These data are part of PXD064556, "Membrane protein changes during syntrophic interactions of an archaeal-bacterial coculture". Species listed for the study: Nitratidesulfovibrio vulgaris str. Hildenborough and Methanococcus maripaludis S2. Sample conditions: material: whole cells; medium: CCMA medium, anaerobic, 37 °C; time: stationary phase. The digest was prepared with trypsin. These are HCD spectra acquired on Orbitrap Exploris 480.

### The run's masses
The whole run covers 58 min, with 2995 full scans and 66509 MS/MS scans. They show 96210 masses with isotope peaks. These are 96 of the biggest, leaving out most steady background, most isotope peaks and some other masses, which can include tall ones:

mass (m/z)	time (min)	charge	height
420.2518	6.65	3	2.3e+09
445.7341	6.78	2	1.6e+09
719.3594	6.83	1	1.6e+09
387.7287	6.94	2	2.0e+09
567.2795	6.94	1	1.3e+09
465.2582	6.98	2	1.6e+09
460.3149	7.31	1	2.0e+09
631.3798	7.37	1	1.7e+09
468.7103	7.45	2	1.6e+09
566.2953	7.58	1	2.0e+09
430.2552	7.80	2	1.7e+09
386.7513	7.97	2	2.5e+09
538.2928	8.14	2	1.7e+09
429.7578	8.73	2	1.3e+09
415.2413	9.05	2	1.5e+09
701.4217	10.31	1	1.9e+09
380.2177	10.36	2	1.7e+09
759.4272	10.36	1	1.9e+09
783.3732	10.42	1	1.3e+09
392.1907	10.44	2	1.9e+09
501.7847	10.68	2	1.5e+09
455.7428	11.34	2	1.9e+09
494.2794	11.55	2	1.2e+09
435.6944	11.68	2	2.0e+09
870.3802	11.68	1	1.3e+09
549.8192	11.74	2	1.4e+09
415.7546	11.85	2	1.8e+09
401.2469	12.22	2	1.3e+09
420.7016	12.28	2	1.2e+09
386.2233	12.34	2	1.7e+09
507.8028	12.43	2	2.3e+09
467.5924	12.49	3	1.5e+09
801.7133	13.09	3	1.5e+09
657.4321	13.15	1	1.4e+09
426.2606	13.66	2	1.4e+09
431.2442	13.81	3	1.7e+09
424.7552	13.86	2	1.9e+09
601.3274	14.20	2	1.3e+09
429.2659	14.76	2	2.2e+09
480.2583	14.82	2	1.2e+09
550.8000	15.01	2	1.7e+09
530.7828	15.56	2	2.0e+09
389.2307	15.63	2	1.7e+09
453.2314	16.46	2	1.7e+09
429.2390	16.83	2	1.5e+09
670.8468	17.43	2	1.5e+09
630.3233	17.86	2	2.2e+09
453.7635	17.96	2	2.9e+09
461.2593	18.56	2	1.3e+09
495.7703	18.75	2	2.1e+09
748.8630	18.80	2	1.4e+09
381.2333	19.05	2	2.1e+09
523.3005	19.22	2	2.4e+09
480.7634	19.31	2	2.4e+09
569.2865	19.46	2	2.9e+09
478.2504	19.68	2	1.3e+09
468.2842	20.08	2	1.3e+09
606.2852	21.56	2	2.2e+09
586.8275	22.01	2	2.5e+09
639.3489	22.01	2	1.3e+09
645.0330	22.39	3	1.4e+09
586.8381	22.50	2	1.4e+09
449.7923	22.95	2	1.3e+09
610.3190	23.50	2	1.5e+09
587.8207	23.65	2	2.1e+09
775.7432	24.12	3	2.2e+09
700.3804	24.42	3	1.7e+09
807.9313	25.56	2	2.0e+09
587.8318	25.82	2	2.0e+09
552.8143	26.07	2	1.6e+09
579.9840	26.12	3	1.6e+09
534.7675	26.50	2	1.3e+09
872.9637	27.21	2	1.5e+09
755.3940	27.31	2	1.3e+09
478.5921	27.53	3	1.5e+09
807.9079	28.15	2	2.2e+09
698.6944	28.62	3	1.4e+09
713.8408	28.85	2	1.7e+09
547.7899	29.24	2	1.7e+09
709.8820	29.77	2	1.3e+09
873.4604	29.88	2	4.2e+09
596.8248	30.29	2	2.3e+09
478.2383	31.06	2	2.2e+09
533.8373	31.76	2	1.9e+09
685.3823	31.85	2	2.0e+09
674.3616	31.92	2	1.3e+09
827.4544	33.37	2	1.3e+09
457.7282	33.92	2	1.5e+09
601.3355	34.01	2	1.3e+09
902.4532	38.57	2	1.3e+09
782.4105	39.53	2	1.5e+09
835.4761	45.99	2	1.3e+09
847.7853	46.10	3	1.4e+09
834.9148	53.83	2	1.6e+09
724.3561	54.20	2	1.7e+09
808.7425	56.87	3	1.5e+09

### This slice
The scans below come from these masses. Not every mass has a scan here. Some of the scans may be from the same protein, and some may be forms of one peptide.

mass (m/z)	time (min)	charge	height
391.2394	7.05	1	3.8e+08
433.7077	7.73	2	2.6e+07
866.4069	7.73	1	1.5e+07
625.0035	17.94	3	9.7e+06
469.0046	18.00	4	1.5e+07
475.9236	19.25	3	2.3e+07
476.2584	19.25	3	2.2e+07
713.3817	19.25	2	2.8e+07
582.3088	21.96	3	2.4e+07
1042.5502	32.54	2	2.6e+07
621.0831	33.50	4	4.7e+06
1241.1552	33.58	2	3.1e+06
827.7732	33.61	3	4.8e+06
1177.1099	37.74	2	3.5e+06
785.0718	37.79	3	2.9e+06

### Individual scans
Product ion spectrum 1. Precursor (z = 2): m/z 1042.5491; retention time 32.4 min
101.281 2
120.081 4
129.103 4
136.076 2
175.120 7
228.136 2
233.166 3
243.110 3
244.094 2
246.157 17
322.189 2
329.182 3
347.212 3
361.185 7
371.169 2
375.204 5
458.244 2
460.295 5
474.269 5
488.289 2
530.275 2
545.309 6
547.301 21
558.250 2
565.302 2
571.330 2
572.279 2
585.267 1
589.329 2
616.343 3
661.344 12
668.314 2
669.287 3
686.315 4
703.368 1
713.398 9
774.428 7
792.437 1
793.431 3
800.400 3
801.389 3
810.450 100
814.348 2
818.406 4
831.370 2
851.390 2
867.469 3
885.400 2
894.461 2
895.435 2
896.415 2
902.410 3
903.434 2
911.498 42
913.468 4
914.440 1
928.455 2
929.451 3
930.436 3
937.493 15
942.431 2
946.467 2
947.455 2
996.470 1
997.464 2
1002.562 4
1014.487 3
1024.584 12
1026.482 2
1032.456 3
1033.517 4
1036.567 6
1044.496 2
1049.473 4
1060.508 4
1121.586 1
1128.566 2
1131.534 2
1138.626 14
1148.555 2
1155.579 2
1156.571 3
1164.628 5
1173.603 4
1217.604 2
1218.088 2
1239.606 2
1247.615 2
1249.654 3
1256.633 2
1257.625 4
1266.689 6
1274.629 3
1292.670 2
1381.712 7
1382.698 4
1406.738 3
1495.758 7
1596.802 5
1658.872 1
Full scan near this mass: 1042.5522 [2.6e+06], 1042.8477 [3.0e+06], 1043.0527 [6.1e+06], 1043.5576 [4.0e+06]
Peak assignments:
175.120: y1 +R
246.157: y2 +A
361.185: y3 +D
474.269: y4 +I
545.309: y5 +A
616.343: y6 +A
713.398: y7 +P
810.450: y8 +P
911.498: y9 +T
1024.584: y10 +I
1138.626: y11 +N
1266.689: y12 +Q
1381.712: y13 +D
1495.758: y14 +N
1596.802: y15 +T
375.204: b4
488.289: b5 +L
818.406: b8 +TND
946.467: b9 +Q
1060.508: b10 +N
1173.603: b11 +I
792.437: y8-H2O
793.431: y8-NH3
1249.654: y12-NH3
571.330: b6-H2O
800.400: b8-H2O
928.455: b9-H2O
1155.579: b11-H2O
1156.571: b11-NH3
1256.633: b12-H2O
1257.625: b12-NH3
233.166: a2
347.212: a4
460.295: a5
228.136: internal-NI
243.110: internal-QN
244.094: internal-DQ
329.182: internal-LTN
565.302: internal-PPAAID
120.081: immonium F
Possible peptides:
1. LFGGLTNDQNITPPAAIDAR (high)

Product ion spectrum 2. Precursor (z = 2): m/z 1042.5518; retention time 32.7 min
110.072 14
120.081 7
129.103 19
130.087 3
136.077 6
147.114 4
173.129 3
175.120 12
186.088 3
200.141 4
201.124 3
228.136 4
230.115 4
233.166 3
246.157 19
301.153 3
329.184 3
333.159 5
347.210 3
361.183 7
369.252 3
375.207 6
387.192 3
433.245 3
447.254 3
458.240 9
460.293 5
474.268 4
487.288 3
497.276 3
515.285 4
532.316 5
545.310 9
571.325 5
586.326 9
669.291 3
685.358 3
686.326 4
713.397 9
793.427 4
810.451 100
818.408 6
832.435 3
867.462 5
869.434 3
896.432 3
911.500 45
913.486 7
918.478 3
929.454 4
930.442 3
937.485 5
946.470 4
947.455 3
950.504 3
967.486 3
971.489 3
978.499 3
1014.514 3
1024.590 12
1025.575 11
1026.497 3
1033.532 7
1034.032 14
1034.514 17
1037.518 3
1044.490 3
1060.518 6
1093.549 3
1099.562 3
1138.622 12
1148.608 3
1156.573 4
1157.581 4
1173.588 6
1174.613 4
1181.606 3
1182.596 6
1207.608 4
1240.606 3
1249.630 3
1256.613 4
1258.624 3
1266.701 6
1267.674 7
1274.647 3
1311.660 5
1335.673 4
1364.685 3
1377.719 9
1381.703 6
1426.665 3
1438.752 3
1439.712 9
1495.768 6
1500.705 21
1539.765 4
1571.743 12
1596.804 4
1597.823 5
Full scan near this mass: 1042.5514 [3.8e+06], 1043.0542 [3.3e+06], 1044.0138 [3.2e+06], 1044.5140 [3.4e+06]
Same precursor as scan 1 and at about the same time. Shared peaks include that scan's y8, y9, y10, y11, y12, y13, y14 and y15.
Peak assignments:
175.120: y1 +R
246.157: y2 +A
361.183: y3 +D
474.268: y4 +I
545.310: y5 +A
713.397: y7 +PA
810.451: y8 +P
911.500: y9 +T
1024.590: y10 +I
1138.622: y11 +N
1266.701: y12 +Q
1381.703: y13 +D
1495.768: y14 +N
1596.804: y15 +T
375.207: b4
818.408: b8
946.470: b9 +Q
1060.518: b10 +N
1173.588: b11 +I
1274.647: b12 +T
1539.765: b15 +PPA
793.427: y8-NH3
1249.630: y12-NH3
1364.685: y13-NH3
571.325: b6-H2O
685.358: b7-H2O
929.454: b9-NH3
1156.573: b11-NH3
1256.613: b12-H2O
233.166: a2
347.210: a4
918.478: a9
1033.532: precursor-H2O(2+)
1034.032: precursor-NH3(2+)
200.141: internal-NI-CO
228.136: internal-NI
329.184: internal-LTN
120.081: immonium F
1157.581: b11-NH3 13C
Possible peptides:
1. LFGGLTNDQNITPPAAIDAR (high)

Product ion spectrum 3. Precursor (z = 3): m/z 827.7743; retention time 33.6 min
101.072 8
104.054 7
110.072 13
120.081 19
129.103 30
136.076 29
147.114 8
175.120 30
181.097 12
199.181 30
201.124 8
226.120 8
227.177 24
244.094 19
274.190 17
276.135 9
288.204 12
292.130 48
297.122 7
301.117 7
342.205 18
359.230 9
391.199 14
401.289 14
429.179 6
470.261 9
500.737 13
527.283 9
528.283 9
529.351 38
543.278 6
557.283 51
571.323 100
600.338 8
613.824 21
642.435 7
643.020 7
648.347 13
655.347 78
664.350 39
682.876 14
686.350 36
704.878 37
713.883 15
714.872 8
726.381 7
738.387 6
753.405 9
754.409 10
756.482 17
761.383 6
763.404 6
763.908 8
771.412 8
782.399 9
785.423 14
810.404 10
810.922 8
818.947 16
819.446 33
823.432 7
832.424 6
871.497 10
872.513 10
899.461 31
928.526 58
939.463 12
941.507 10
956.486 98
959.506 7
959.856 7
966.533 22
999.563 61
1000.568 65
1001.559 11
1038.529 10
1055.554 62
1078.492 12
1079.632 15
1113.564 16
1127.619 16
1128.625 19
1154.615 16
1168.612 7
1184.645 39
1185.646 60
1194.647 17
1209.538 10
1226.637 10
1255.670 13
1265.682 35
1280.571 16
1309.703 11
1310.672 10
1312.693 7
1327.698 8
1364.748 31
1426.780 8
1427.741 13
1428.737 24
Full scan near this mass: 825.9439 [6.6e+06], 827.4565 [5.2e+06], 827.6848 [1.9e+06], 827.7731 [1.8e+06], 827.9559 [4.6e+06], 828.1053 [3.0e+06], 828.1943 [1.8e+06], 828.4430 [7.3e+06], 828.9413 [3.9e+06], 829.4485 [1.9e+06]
Peak assignments:
175.120: y1 +R
274.190: y2 +V
571.323: y5 +PAE
686.350: y6 +D
785.423: y7 +V
899.461: y8 +N
956.486: y9 +G
1055.554: y10 +V
528.283: y10(2+)
1154.615: y11 +V
1255.670: y12 +T
557.283: b4
782.399: b6 +PQ
500.737: b8(2+) +SM
1113.564: b9 +L
1226.637: b10 +L
613.824: b10(2+)
1327.698: b11 +T
664.350: b11(2+)
1426.780: b12 +V
713.883: b12(2+)
939.463: y9-NH3
1038.529: y10-NH3
1168.612: y21-NH3(2+)
1310.672: b11-NH3
655.347: b11-H2O(2+)
704.878: b12-H2O(2+)
754.409: b13-H2O(2+)
201.124: internal-TV
226.120: internal-QP
292.130: internal-YQ
101.072: immonium Q
104.054: immonium M
110.072: immonium H
136.076: immonium Y
Possible peptides:
1. KHYQPQSMLLTVVGNVDPAEVR (high)
Probably co-isolated: LLDQGQAGDNIGALLR/2 at m/z 827.46, with b2 227.177, y2 288.204, b3 342.205, y3 401.289, b4 470.261, b5 527.283, y5 529.351, y6 642.435, b7 726.381, y7 756.482, y9 928.526, y10 999.563, y11 1127.619, y12 1184.645

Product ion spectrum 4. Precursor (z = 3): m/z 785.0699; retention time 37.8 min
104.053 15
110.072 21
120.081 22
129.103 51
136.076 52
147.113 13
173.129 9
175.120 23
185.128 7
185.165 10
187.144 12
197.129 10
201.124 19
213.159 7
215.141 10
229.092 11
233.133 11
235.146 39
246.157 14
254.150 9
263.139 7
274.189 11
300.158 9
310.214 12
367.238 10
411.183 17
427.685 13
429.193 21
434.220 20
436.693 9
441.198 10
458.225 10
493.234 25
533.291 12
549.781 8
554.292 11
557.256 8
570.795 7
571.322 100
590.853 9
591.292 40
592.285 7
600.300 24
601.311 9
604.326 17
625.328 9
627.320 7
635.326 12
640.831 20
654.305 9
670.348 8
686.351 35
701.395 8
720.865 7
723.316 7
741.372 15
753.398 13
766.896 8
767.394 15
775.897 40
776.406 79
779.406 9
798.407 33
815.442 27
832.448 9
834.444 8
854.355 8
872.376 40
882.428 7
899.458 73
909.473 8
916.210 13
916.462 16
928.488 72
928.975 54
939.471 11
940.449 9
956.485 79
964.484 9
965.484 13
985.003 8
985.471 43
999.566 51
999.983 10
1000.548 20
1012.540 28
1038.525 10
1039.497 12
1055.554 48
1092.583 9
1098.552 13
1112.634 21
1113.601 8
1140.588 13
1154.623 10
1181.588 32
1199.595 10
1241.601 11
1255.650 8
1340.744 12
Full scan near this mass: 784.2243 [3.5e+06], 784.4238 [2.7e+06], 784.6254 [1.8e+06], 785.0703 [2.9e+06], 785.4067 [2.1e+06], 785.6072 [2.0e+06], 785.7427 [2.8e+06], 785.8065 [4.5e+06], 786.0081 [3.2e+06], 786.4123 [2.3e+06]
Relative to scan 3, this peptide measures about 128.11 Da lighter. The peaks in common include scan 3's y1, y2, y5, y6, y8, y9, y10 and y11. Moved by the same mass, divided by the ion's charge: that scan's b9 to 985.471 (b8 here), b10(2+) to 549.781 (b9(2+) here), b11 to 1199.595 (b10 here), b11(2+) to 600.300 (b10(2+) here).
Peak assignments:
175.120: y1 +R
274.189: y2 +V
571.322: y5 +PAE
686.351: y6 +D
899.458: y8 +NV
956.485: y9 +G
1055.554: y10 +V
1154.623: y11 +V
429.193: b3 +HYQ
654.305: b5 +PQ
872.376: b7 +SM
436.693: b7(2+)
985.471: b8 +L
493.234: b8(2+)
1098.552: b9 +L
549.781: b9(2+)
1199.595: b10 +T
600.300: b10(2+)
834.444: b15(2+)
554.292: y5-NH3
882.428: y8-NH3
1038.525: y10-NH3
411.183: b3-H2O
427.685: b7-H2O(2+)
1181.588: b10-H2O
591.292: b10-H2O(2+)
640.831: b11-H2O(2+)
775.897: b14-H2O(2+)
779.406: precursor-NH3(3+)
173.129: internal-TV-CO
187.144: internal-LT-CO
197.129: internal-LT-H2O
201.124: internal-TV
215.141: internal-LT
300.158: internal-AEV
104.053: immonium M
110.072: immonium H
136.076: immonium Y
Possible peptides:
1. HYQPQSMLLTVVGNVDPAEVR (fairly high)
Probably co-isolated: QTDLLALNAAIEAAR/2 at m/z 785.44, with y2 246.157, b4 458.225, y7 701.395, y8 815.442, y10 999.566

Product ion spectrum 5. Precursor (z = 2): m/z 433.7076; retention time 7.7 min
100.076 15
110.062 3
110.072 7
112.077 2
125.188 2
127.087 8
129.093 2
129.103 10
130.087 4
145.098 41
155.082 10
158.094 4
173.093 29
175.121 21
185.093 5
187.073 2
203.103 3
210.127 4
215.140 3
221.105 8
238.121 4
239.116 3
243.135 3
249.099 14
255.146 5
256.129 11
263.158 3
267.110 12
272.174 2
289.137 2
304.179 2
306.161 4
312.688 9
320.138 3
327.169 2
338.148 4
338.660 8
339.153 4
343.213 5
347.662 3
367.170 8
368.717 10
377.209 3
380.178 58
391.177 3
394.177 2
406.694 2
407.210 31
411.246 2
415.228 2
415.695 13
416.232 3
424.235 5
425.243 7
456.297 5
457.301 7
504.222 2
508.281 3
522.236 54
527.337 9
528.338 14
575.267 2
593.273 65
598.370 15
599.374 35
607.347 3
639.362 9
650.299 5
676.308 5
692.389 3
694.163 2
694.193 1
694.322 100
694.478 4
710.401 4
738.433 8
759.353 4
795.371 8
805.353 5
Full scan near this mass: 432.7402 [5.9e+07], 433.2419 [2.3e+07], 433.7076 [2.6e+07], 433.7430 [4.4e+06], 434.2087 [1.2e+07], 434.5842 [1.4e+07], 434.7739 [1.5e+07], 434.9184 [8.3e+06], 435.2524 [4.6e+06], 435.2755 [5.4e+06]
Peak assignments:
175.121: y1 +R
306.161: y2 +M
407.210: y3 +T
522.236: y4 +D
593.273: y5 +A
694.322: y6 +T
347.662: y6(2+)
795.371: y7 +T
173.093: b2 +AT
158.094: y1-NH3
289.137: y2-NH3
504.222: y4-H2O
575.267: y5-H2O
676.308: y6-H2O
338.660: y6-H2O(2+)
339.153: y6-NH3(2+)
155.082: b2-H2O
256.129: b3-H2O
327.169: b4-H2O
145.098: a2
185.093: internal-TT-H2O
187.073: internal-AD
203.103: internal-TT
Possible peptides:
1. ATTADTMR (high)

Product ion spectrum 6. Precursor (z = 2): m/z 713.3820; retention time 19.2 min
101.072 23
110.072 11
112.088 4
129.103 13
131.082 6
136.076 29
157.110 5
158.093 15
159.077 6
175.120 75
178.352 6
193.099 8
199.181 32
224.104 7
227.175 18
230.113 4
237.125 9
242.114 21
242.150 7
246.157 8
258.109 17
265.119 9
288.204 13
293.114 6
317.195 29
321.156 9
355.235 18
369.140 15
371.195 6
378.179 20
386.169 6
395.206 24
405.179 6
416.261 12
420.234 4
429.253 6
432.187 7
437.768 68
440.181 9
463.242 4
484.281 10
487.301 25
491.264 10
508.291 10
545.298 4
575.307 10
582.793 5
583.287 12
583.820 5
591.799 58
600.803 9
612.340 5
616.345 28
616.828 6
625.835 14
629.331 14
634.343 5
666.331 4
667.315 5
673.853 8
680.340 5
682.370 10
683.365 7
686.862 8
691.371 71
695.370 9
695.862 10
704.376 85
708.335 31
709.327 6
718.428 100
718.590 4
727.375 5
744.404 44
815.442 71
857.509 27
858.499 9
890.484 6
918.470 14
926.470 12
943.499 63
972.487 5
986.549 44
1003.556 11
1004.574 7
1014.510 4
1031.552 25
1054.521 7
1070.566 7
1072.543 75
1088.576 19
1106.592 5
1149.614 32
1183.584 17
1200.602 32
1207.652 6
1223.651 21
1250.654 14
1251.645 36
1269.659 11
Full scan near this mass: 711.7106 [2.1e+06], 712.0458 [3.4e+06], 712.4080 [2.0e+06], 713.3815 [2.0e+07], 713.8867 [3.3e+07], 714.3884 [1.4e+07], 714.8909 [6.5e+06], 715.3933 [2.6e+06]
Peak assignments:
175.120: y1 +R
395.206: y3 +GY
508.291: y4 +I
718.428: y6 +PI
437.768: y7(2+) +R
583.820: y9(2+) +YE
634.343: y10(2+) +T
159.077: b2 +GT
708.335: b6
918.470: b8 +PI
1031.552: b9 +I
1088.576: b10 +G
1251.645: b11 +Y
157.110: y1-H2O
158.093: y1-NH3
321.156: y2-NH3
378.179: y3-NH3
491.264: y4-NH3
857.509: y7-NH3
429.253: y7-NH3(2+)
986.549: y8-NH3
1149.614: y9-NH3
575.307: y9-NH3(2+)
1250.654: y10-NH3
625.835: y10-NH3(2+)
242.114: b3-H2O
405.179: b4-H2O
1070.566: b10-H2O
131.082: a2
680.340: a6
1003.556: a9
1223.651: a11
704.376: precursor-H2O(2+)
237.125: internal-TY-CO
265.119: internal-TY
293.114: internal-YE
112.088: immonium R-NH3
136.076: immonium Y
Possible peptides:
1. GTTYERPIIGYR (high)
Probably co-isolated: LLQEQAQEAVAAR/2 at m/z 713.89, with b2 227.175, y2 246.157, y3 317.195, b3 355.235, y4 416.261, b4 484.281, y5 487.301, b5 612.340, y6 616.345, y7 744.404, y8 815.442, y9 943.499, y10 1072.543, y11 1200.602

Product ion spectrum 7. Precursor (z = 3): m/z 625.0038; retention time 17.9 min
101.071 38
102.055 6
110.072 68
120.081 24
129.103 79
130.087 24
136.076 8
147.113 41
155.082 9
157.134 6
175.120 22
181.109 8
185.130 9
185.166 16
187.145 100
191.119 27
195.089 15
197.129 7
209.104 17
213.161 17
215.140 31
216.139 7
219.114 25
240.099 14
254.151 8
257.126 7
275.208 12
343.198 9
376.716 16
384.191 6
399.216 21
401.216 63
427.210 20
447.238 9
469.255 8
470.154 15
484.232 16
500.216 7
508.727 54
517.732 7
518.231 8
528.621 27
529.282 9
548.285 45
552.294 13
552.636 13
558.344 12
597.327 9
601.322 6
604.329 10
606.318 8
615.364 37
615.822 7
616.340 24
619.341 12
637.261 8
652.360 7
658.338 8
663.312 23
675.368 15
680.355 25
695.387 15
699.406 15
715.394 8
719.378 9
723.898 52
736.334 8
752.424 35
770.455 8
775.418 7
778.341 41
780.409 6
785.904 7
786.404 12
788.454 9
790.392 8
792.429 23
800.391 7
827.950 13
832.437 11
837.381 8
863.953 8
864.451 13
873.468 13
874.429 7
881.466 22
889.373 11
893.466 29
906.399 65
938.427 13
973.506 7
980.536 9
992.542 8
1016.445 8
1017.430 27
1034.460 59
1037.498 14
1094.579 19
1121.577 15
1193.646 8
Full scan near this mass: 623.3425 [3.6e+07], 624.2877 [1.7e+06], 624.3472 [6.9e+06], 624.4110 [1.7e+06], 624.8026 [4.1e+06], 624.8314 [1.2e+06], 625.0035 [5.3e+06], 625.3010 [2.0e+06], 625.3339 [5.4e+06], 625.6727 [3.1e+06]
Peak assignments:
147.113: y1 +K
275.208: y2 +K
558.344: y4 +PW
615.364: y5 +G
752.424: y6 +H
376.716: y6(2+)
881.466: y7 +E
980.536: y8 +V
1094.579: y9 +N
1193.646: y10 +V
597.327: y10(2+)
695.387: y12(2+) +PV
723.898: y13(2+) +G
792.429: y14(2+) +H
528.621: y14(3+)
827.950: y15(2+) +A
601.322: y16(3+) +F
219.114: b2 +AF
427.210: b4 +AH
484.232: b5 +G
680.355: b7 +PV
893.466: b9 +VN
447.238: b9(2+)
992.542: b10 +V
1121.577: b11 +E
658.338: b13(2+) +HG
863.953: b16(2+) +PWK
129.103: y1-H2O
130.087: y1-NH3
191.119: a2
399.216: a4
652.360: a7
254.151: internal-GPV
469.255: internal-GPWK
102.055: immonium E
110.072: immonium H
120.081: immonium F
864.451: b16(2+) 13C
Possible peptides:
1. AFAHGPVVNVEHGPWKK (high)
Probably co-isolated: TLQQDDFPER/2 at m/z 624.80, with y1 175.120, b2 215.140, b3 343.198, y3 401.216, y4 548.285, y5 663.312, y6 778.341, y7 906.399, y8 1034.460

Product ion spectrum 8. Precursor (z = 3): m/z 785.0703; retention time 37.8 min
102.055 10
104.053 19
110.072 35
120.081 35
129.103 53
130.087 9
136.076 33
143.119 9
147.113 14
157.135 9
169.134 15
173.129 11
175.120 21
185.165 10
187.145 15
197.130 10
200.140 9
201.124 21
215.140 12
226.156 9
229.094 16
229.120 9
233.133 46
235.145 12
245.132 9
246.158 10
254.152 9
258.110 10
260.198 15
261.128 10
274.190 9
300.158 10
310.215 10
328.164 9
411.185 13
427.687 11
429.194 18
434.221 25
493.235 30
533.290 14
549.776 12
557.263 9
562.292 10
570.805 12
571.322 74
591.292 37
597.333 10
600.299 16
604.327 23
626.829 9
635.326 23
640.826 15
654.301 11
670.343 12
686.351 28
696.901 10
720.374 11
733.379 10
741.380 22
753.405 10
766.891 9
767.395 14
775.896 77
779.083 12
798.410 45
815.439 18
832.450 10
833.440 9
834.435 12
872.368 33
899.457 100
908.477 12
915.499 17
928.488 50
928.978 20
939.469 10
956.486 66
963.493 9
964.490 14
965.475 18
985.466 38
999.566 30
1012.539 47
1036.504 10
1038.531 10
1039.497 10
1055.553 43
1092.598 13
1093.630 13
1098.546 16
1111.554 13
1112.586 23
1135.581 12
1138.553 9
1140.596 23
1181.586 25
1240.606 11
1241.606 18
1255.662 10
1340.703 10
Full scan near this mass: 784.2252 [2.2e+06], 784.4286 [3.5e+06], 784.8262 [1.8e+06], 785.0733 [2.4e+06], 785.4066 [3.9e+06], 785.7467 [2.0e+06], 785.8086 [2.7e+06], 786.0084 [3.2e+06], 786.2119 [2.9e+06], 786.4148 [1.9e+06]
Same precursor as scan 4 and at about the same time. Recurring here: that scan's b15(2+), y1, y2, y5, y6, y8, y9 and y10.
Peak assignments:
175.120: y1 +R
274.190: y2 +V
571.322: y5 +PAE
686.351: y6 +D
899.457: y8 +NV
956.486: y9 +G
1055.553: y10 +V
1255.662: y12 +TV
429.194: b3 +HYQ
654.301: b5 +PQ
872.368: b7 +SM
985.466: b8 +L
493.235: b8(2+)
1098.546: b9 +L
549.776: b9(2+)
600.299: b10(2+) +T
834.435: b15(2+)
939.469: y9-NH3
1038.531: y10-NH3
411.185: b3-H2O
427.687: b7-H2O(2+)
1181.586: b10-H2O
591.292: b10-H2O(2+)
640.826: b11-H2O(2+)
775.896: b14-H2O(2+)
173.129: internal-TV-CO
187.145: internal-LT-CO
197.130: internal-LT-H2O
201.124: internal-TV
215.140: internal-LT
229.120: internal-EV
245.132: internal-ML
300.158: internal-AEV
102.055: immonium E
104.053: immonium M
110.072: immonium H
136.076: immonium Y
Possible peptides:
1. HYQPQSMLLTVVGNVDPAEVR (fairly high)

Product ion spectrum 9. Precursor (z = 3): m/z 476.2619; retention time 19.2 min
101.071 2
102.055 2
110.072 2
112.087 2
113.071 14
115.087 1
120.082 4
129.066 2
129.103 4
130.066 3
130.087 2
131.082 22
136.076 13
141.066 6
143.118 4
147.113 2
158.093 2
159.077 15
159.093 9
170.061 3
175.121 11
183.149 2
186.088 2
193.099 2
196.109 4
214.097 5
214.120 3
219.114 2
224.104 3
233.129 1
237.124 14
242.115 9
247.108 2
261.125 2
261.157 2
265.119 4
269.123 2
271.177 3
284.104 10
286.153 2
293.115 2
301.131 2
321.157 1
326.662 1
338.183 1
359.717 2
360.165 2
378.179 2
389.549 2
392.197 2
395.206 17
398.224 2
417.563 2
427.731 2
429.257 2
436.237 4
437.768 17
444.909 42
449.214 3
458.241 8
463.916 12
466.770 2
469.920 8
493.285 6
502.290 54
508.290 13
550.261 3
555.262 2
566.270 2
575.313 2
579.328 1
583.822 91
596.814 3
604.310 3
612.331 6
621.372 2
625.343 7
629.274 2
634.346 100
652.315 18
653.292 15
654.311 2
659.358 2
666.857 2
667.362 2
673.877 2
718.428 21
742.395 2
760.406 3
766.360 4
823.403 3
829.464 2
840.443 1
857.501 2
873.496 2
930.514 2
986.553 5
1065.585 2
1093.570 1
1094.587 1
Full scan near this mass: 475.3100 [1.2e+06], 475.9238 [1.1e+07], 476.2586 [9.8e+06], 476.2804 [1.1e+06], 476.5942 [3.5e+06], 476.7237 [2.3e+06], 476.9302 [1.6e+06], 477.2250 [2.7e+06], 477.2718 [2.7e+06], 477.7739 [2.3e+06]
Peak assignments:
175.121: y1 +R
338.183: y2 +Y
395.206: y3 +G
508.290: y4 +I
621.372: y5 +I
718.428: y6 +P
359.717: y6(2+)
437.768: y7(2+) +R
502.290: y8(2+) +E
583.822: y9(2+) +Y
389.549: y9(3+)
634.346: y10(2+) +T
159.077: b2 +GT
158.093: y1-NH3
321.157: y2-NH3
378.179: y3-NH3
857.501: y7-NH3
429.257: y7-NH3(2+)
986.553: y8-NH3
493.285: y8-H2O(2+)
575.313: y9-NH3(2+)
625.343: y10-H2O(2+)
141.066: b2-H2O
242.115: b3-H2O
131.082: a2
469.920: precursor-H2O(3+)
237.124: internal-TY-CO
247.108: internal-TY-H2O
265.119: internal-TY
286.153: internal-ER
293.115: internal-YE
449.214: internal-YER
550.261: internal-TYER
102.055: immonium E
112.087: immonium R-NH3
136.076: immonium Y
Possible peptides:
1. GTTYERPIIGYR isolated at M+1 (high)

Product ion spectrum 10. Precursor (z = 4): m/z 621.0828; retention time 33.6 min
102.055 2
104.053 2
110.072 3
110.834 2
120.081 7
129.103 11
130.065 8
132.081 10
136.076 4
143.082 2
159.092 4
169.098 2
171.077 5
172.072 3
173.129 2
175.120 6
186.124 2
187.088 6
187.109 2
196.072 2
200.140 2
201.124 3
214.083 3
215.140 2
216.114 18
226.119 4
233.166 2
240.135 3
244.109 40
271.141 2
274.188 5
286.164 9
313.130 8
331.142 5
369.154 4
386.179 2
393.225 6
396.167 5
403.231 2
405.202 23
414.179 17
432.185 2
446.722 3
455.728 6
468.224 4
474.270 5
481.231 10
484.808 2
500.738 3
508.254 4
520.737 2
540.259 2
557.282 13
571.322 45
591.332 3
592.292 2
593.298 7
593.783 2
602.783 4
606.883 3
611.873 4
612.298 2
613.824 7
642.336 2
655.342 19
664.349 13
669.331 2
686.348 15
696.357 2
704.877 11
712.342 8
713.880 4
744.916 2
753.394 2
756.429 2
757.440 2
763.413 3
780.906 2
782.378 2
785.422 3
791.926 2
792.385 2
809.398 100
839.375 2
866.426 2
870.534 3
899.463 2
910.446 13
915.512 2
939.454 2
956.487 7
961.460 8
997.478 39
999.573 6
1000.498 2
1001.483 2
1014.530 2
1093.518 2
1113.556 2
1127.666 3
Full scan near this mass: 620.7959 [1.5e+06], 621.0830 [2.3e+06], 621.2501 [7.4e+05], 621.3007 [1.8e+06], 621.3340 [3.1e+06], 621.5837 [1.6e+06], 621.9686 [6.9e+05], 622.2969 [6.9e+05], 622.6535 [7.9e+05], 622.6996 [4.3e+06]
The same neutral mass as scan 3, in a different charge state and at about the same time. Recurring here: that scan's b12(2+), y1, y2, y5, y6, y7, y8 and y9.
Peak assignments:
175.120: y1 +R
274.188: y2 +V
403.231: y3 +E
474.270: y4 +A
571.322: y5 +P
286.164: y5(2+)
686.348: y6 +D
785.422: y7 +V
899.463: y8 +N
956.487: y9 +G
557.282: b4
500.738: b8(2+)
1113.556: b9 +L
613.824: b10(2+) +L
664.349: b11(2+) +T
713.880: b12(2+) +V
763.413: b13(2+) +V
791.926: b14(2+) +G
669.331: y6-NH3
939.454: y9-NH3
540.259: b4-NH3
655.342: b11-H2O(2+)
704.877: b12-H2O(2+)
271.141: internal-VGN
102.055: immonium E
104.053: immonium M
110.072: immonium H
136.076: immonium Y
Possible peptides:
1. KHYQPQSMLLTVVGNVDPAEVR (high)
Probably co-isolated: GWSTPGFDAFR/2 at m/z 620.80, with b2 244.109, b3 331.142, y3 393.225, y4 508.254, y6 712.342, y7 809.398, y8 910.446, y9 997.478

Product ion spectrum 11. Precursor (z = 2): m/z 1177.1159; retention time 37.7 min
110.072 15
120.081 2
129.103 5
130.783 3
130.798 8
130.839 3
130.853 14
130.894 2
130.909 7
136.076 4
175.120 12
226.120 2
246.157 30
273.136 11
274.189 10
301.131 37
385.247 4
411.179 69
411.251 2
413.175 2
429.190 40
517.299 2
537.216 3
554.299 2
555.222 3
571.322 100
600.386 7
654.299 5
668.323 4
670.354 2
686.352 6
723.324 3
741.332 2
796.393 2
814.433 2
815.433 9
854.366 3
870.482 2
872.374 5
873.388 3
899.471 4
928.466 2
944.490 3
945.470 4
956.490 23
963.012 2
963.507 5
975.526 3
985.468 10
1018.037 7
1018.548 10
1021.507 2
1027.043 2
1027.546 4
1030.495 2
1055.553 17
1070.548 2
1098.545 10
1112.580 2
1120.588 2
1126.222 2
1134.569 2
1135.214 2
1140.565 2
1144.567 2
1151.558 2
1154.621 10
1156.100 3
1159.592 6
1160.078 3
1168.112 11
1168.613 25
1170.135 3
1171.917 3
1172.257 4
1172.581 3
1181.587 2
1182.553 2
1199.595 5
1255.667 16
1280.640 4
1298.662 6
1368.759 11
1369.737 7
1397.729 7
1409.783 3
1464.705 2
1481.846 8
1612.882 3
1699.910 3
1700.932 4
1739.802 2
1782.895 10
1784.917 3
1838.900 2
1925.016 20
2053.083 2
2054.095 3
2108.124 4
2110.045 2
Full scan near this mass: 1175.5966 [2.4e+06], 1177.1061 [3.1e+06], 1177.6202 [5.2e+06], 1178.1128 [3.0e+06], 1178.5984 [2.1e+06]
The same neutral mass as scan 8, at another charge and at about the same time. The peaks in common include scan 8's y1, y2, y5, y6, y8, y9, y10 and y12.
Peak assignments:
175.120: y1 +R
274.189: y2 +V
571.322: y5 +PAE
686.352: y6 +D
899.471: y8 +NV
956.490: y9 +G
1055.553: y10 +V
1154.621: y11 +V
1255.667: y12 +T
1368.759: y13 +L
1481.846: y14 +L
1612.882: y15 +M
1699.910: y16 +S
1925.016: y18 +PQ
963.012: y18(2+)
2053.083: y19 +Q
1027.043: y19(2+)
301.131: b2 +HY
429.190: b3 +Q
654.299: b5 +PQ
741.332: b6 +S
872.374: b7 +M
985.468: b8 +L
1098.545: b9 +L
1199.595: b10 +T
1298.662: b11 +V
1397.729: b12 +V
1782.895: b16
554.299: y5-NH3
1018.037: y19-H2O(2+)
411.179: b3-H2O
723.324: b6-H2O
854.366: b7-H2O
1181.587: b10-H2O
1280.640: b11-H2O
273.136: a2
1070.548: a9
1369.737: a12
1168.112: precursor-H2O(2+)
226.120: internal-QP
110.072: immonium H
136.076: immonium Y
963.507: y18(2+) 13C
1018.548: y19-H2O(2+) 13C
1027.546: y19(2+) 13C
1168.613: precursor-H2O(2+) 13C
2054.095: y19 13C
Possible peptides:
1. HYQPQSMLLTVVGNVDPAEVR (high)

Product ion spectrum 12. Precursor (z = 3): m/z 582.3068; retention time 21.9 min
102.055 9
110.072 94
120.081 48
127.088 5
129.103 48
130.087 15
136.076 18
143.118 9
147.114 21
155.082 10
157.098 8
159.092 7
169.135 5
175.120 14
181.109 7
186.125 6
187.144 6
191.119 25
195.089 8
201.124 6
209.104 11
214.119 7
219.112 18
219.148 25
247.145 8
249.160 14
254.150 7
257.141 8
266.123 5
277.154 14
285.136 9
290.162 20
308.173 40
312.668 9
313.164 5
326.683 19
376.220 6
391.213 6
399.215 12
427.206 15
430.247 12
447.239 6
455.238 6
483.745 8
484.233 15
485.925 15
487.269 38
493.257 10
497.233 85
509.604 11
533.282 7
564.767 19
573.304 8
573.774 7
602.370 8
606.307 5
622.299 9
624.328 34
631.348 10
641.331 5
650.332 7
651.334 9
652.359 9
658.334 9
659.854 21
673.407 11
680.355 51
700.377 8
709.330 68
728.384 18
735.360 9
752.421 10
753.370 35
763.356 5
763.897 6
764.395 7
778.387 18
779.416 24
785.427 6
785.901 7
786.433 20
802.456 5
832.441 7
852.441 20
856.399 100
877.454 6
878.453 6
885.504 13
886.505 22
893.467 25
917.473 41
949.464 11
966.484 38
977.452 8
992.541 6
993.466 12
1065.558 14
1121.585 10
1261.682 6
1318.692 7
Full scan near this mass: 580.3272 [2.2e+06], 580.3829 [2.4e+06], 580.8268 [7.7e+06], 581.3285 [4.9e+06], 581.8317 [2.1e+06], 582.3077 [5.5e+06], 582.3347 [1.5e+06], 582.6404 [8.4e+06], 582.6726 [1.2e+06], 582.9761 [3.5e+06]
Relative to scan 7, the neutral mass is about 128.09 Da lighter. The peaks in common include that scan's b5, b7, b9, b9(2+), b10, b11, b13(2+) and y1. Moved by the same mass, divided by the ion's charge: scan 7's y4 to 430.247 (y3 here), y5 to 487.269 (y4 here), y6 to 624.328 (y5 here), y6(2+) to 312.668 (y5(2+) here), y7 to 753.370 (y6 here).
Peak assignments:
147.114: y1 +K
430.247: y3 +PW
487.269: y4 +G
624.328: y5 +H
312.668: y5(2+)
753.370: y6 +E
852.441: y7 +V
966.484: y8 +N
483.745: y8(2+)
1065.558: y9 +V
533.282: y9(2+)
1261.682: y11 +PV
631.348: y11(2+)
1318.692: y12 +G
659.854: y12(2+)
728.384: y13(2+) +H
485.925: y13(3+)
763.897: y14(2+) +A
509.604: y14(3+)
219.112: b2 +AF
427.206: b4 +AH
484.233: b5 +G
680.355: b7 +PV
779.416: b8 +V
893.467: b9 +N
447.239: b9(2+)
992.541: b10 +V
1121.585: b11 +E
658.334: b13(2+) +HG
129.103: y1-H2O
130.087: y1-NH3
735.360: y6-H2O
949.464: y8-NH3
651.334: y12-NH3(2+)
191.119: a2
399.215: a4
652.359: a7
127.088: internal-GP-CO
155.082: internal-GP
181.109: internal-AH-CO
186.125: internal-VN-CO
195.089: internal-HG
209.104: internal-AH
214.119: internal-VN
254.150: internal-GPV
391.213: internal-HGPV
102.055: immonium E
110.072: immonium H
120.081: immonium F
159.092: immonium W
764.395: y14(2+) 13C
Possible peptides:
1. AFAHGPVVNVEHGPWK (high)

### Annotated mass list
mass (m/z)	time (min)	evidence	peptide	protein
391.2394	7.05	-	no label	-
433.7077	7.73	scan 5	ATTADTMR	Peptidase, M16 family (Q72C54)
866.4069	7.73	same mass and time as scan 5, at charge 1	ATTADTMR	Peptidase, M16 family (Q72C54)
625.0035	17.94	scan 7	AFAHGPVVNVEHGPWKK	Peptidase, M16 family (Q72C54)
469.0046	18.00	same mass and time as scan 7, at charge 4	AFAHGPVVNVEHGPWKK	Peptidase, M16 family (Q72C54)
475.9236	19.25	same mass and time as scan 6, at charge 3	GTTYERPIIGYR	Peptidase, M16 family (Q72C54)
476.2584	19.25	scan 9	GTTYERPIIGYR isolated at M+1	Peptidase, M16 family (Q72C54)
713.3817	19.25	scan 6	GTTYERPIIGYR	Peptidase, M16 family (Q72C54)
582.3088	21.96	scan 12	AFAHGPVVNVEHGPWK	Peptidase, M16 family (Q72C54)
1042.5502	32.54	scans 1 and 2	LFGGLTNDQNITPPAAIDAR	Peptidase, M16 family (Q72C54)
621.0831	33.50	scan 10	KHYQPQSMLLTVVGNVDPAEVR	Peptidase, M16 family (Q72C54)
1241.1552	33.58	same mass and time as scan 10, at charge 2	KHYQPQSMLLTVVGNVDPAEVR	Peptidase, M16 family (Q72C54)
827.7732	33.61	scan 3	KHYQPQSMLLTVVGNVDPAEVR	Peptidase, M16 family (Q72C54)
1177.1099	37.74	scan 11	HYQPQSMLLTVVGNVDPAEVR	Peptidase, M16 family (Q72C54)
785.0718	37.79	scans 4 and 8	HYQPQSMLLTVVGNVDPAEVR	Peptidase, M16 family (Q72C54)

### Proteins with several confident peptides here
- Scans 1, 2, 3, 4, 5, 6, 7, 8, 9, 10, 11 and 12: 7 peptides of Peptidase, M16 family (DVU_1430, Q72C54, Nitratidesulfovibrio vulgaris). These scans cover residues 173-184, 189-196, 201-222 and 228-264 of its 868 residues.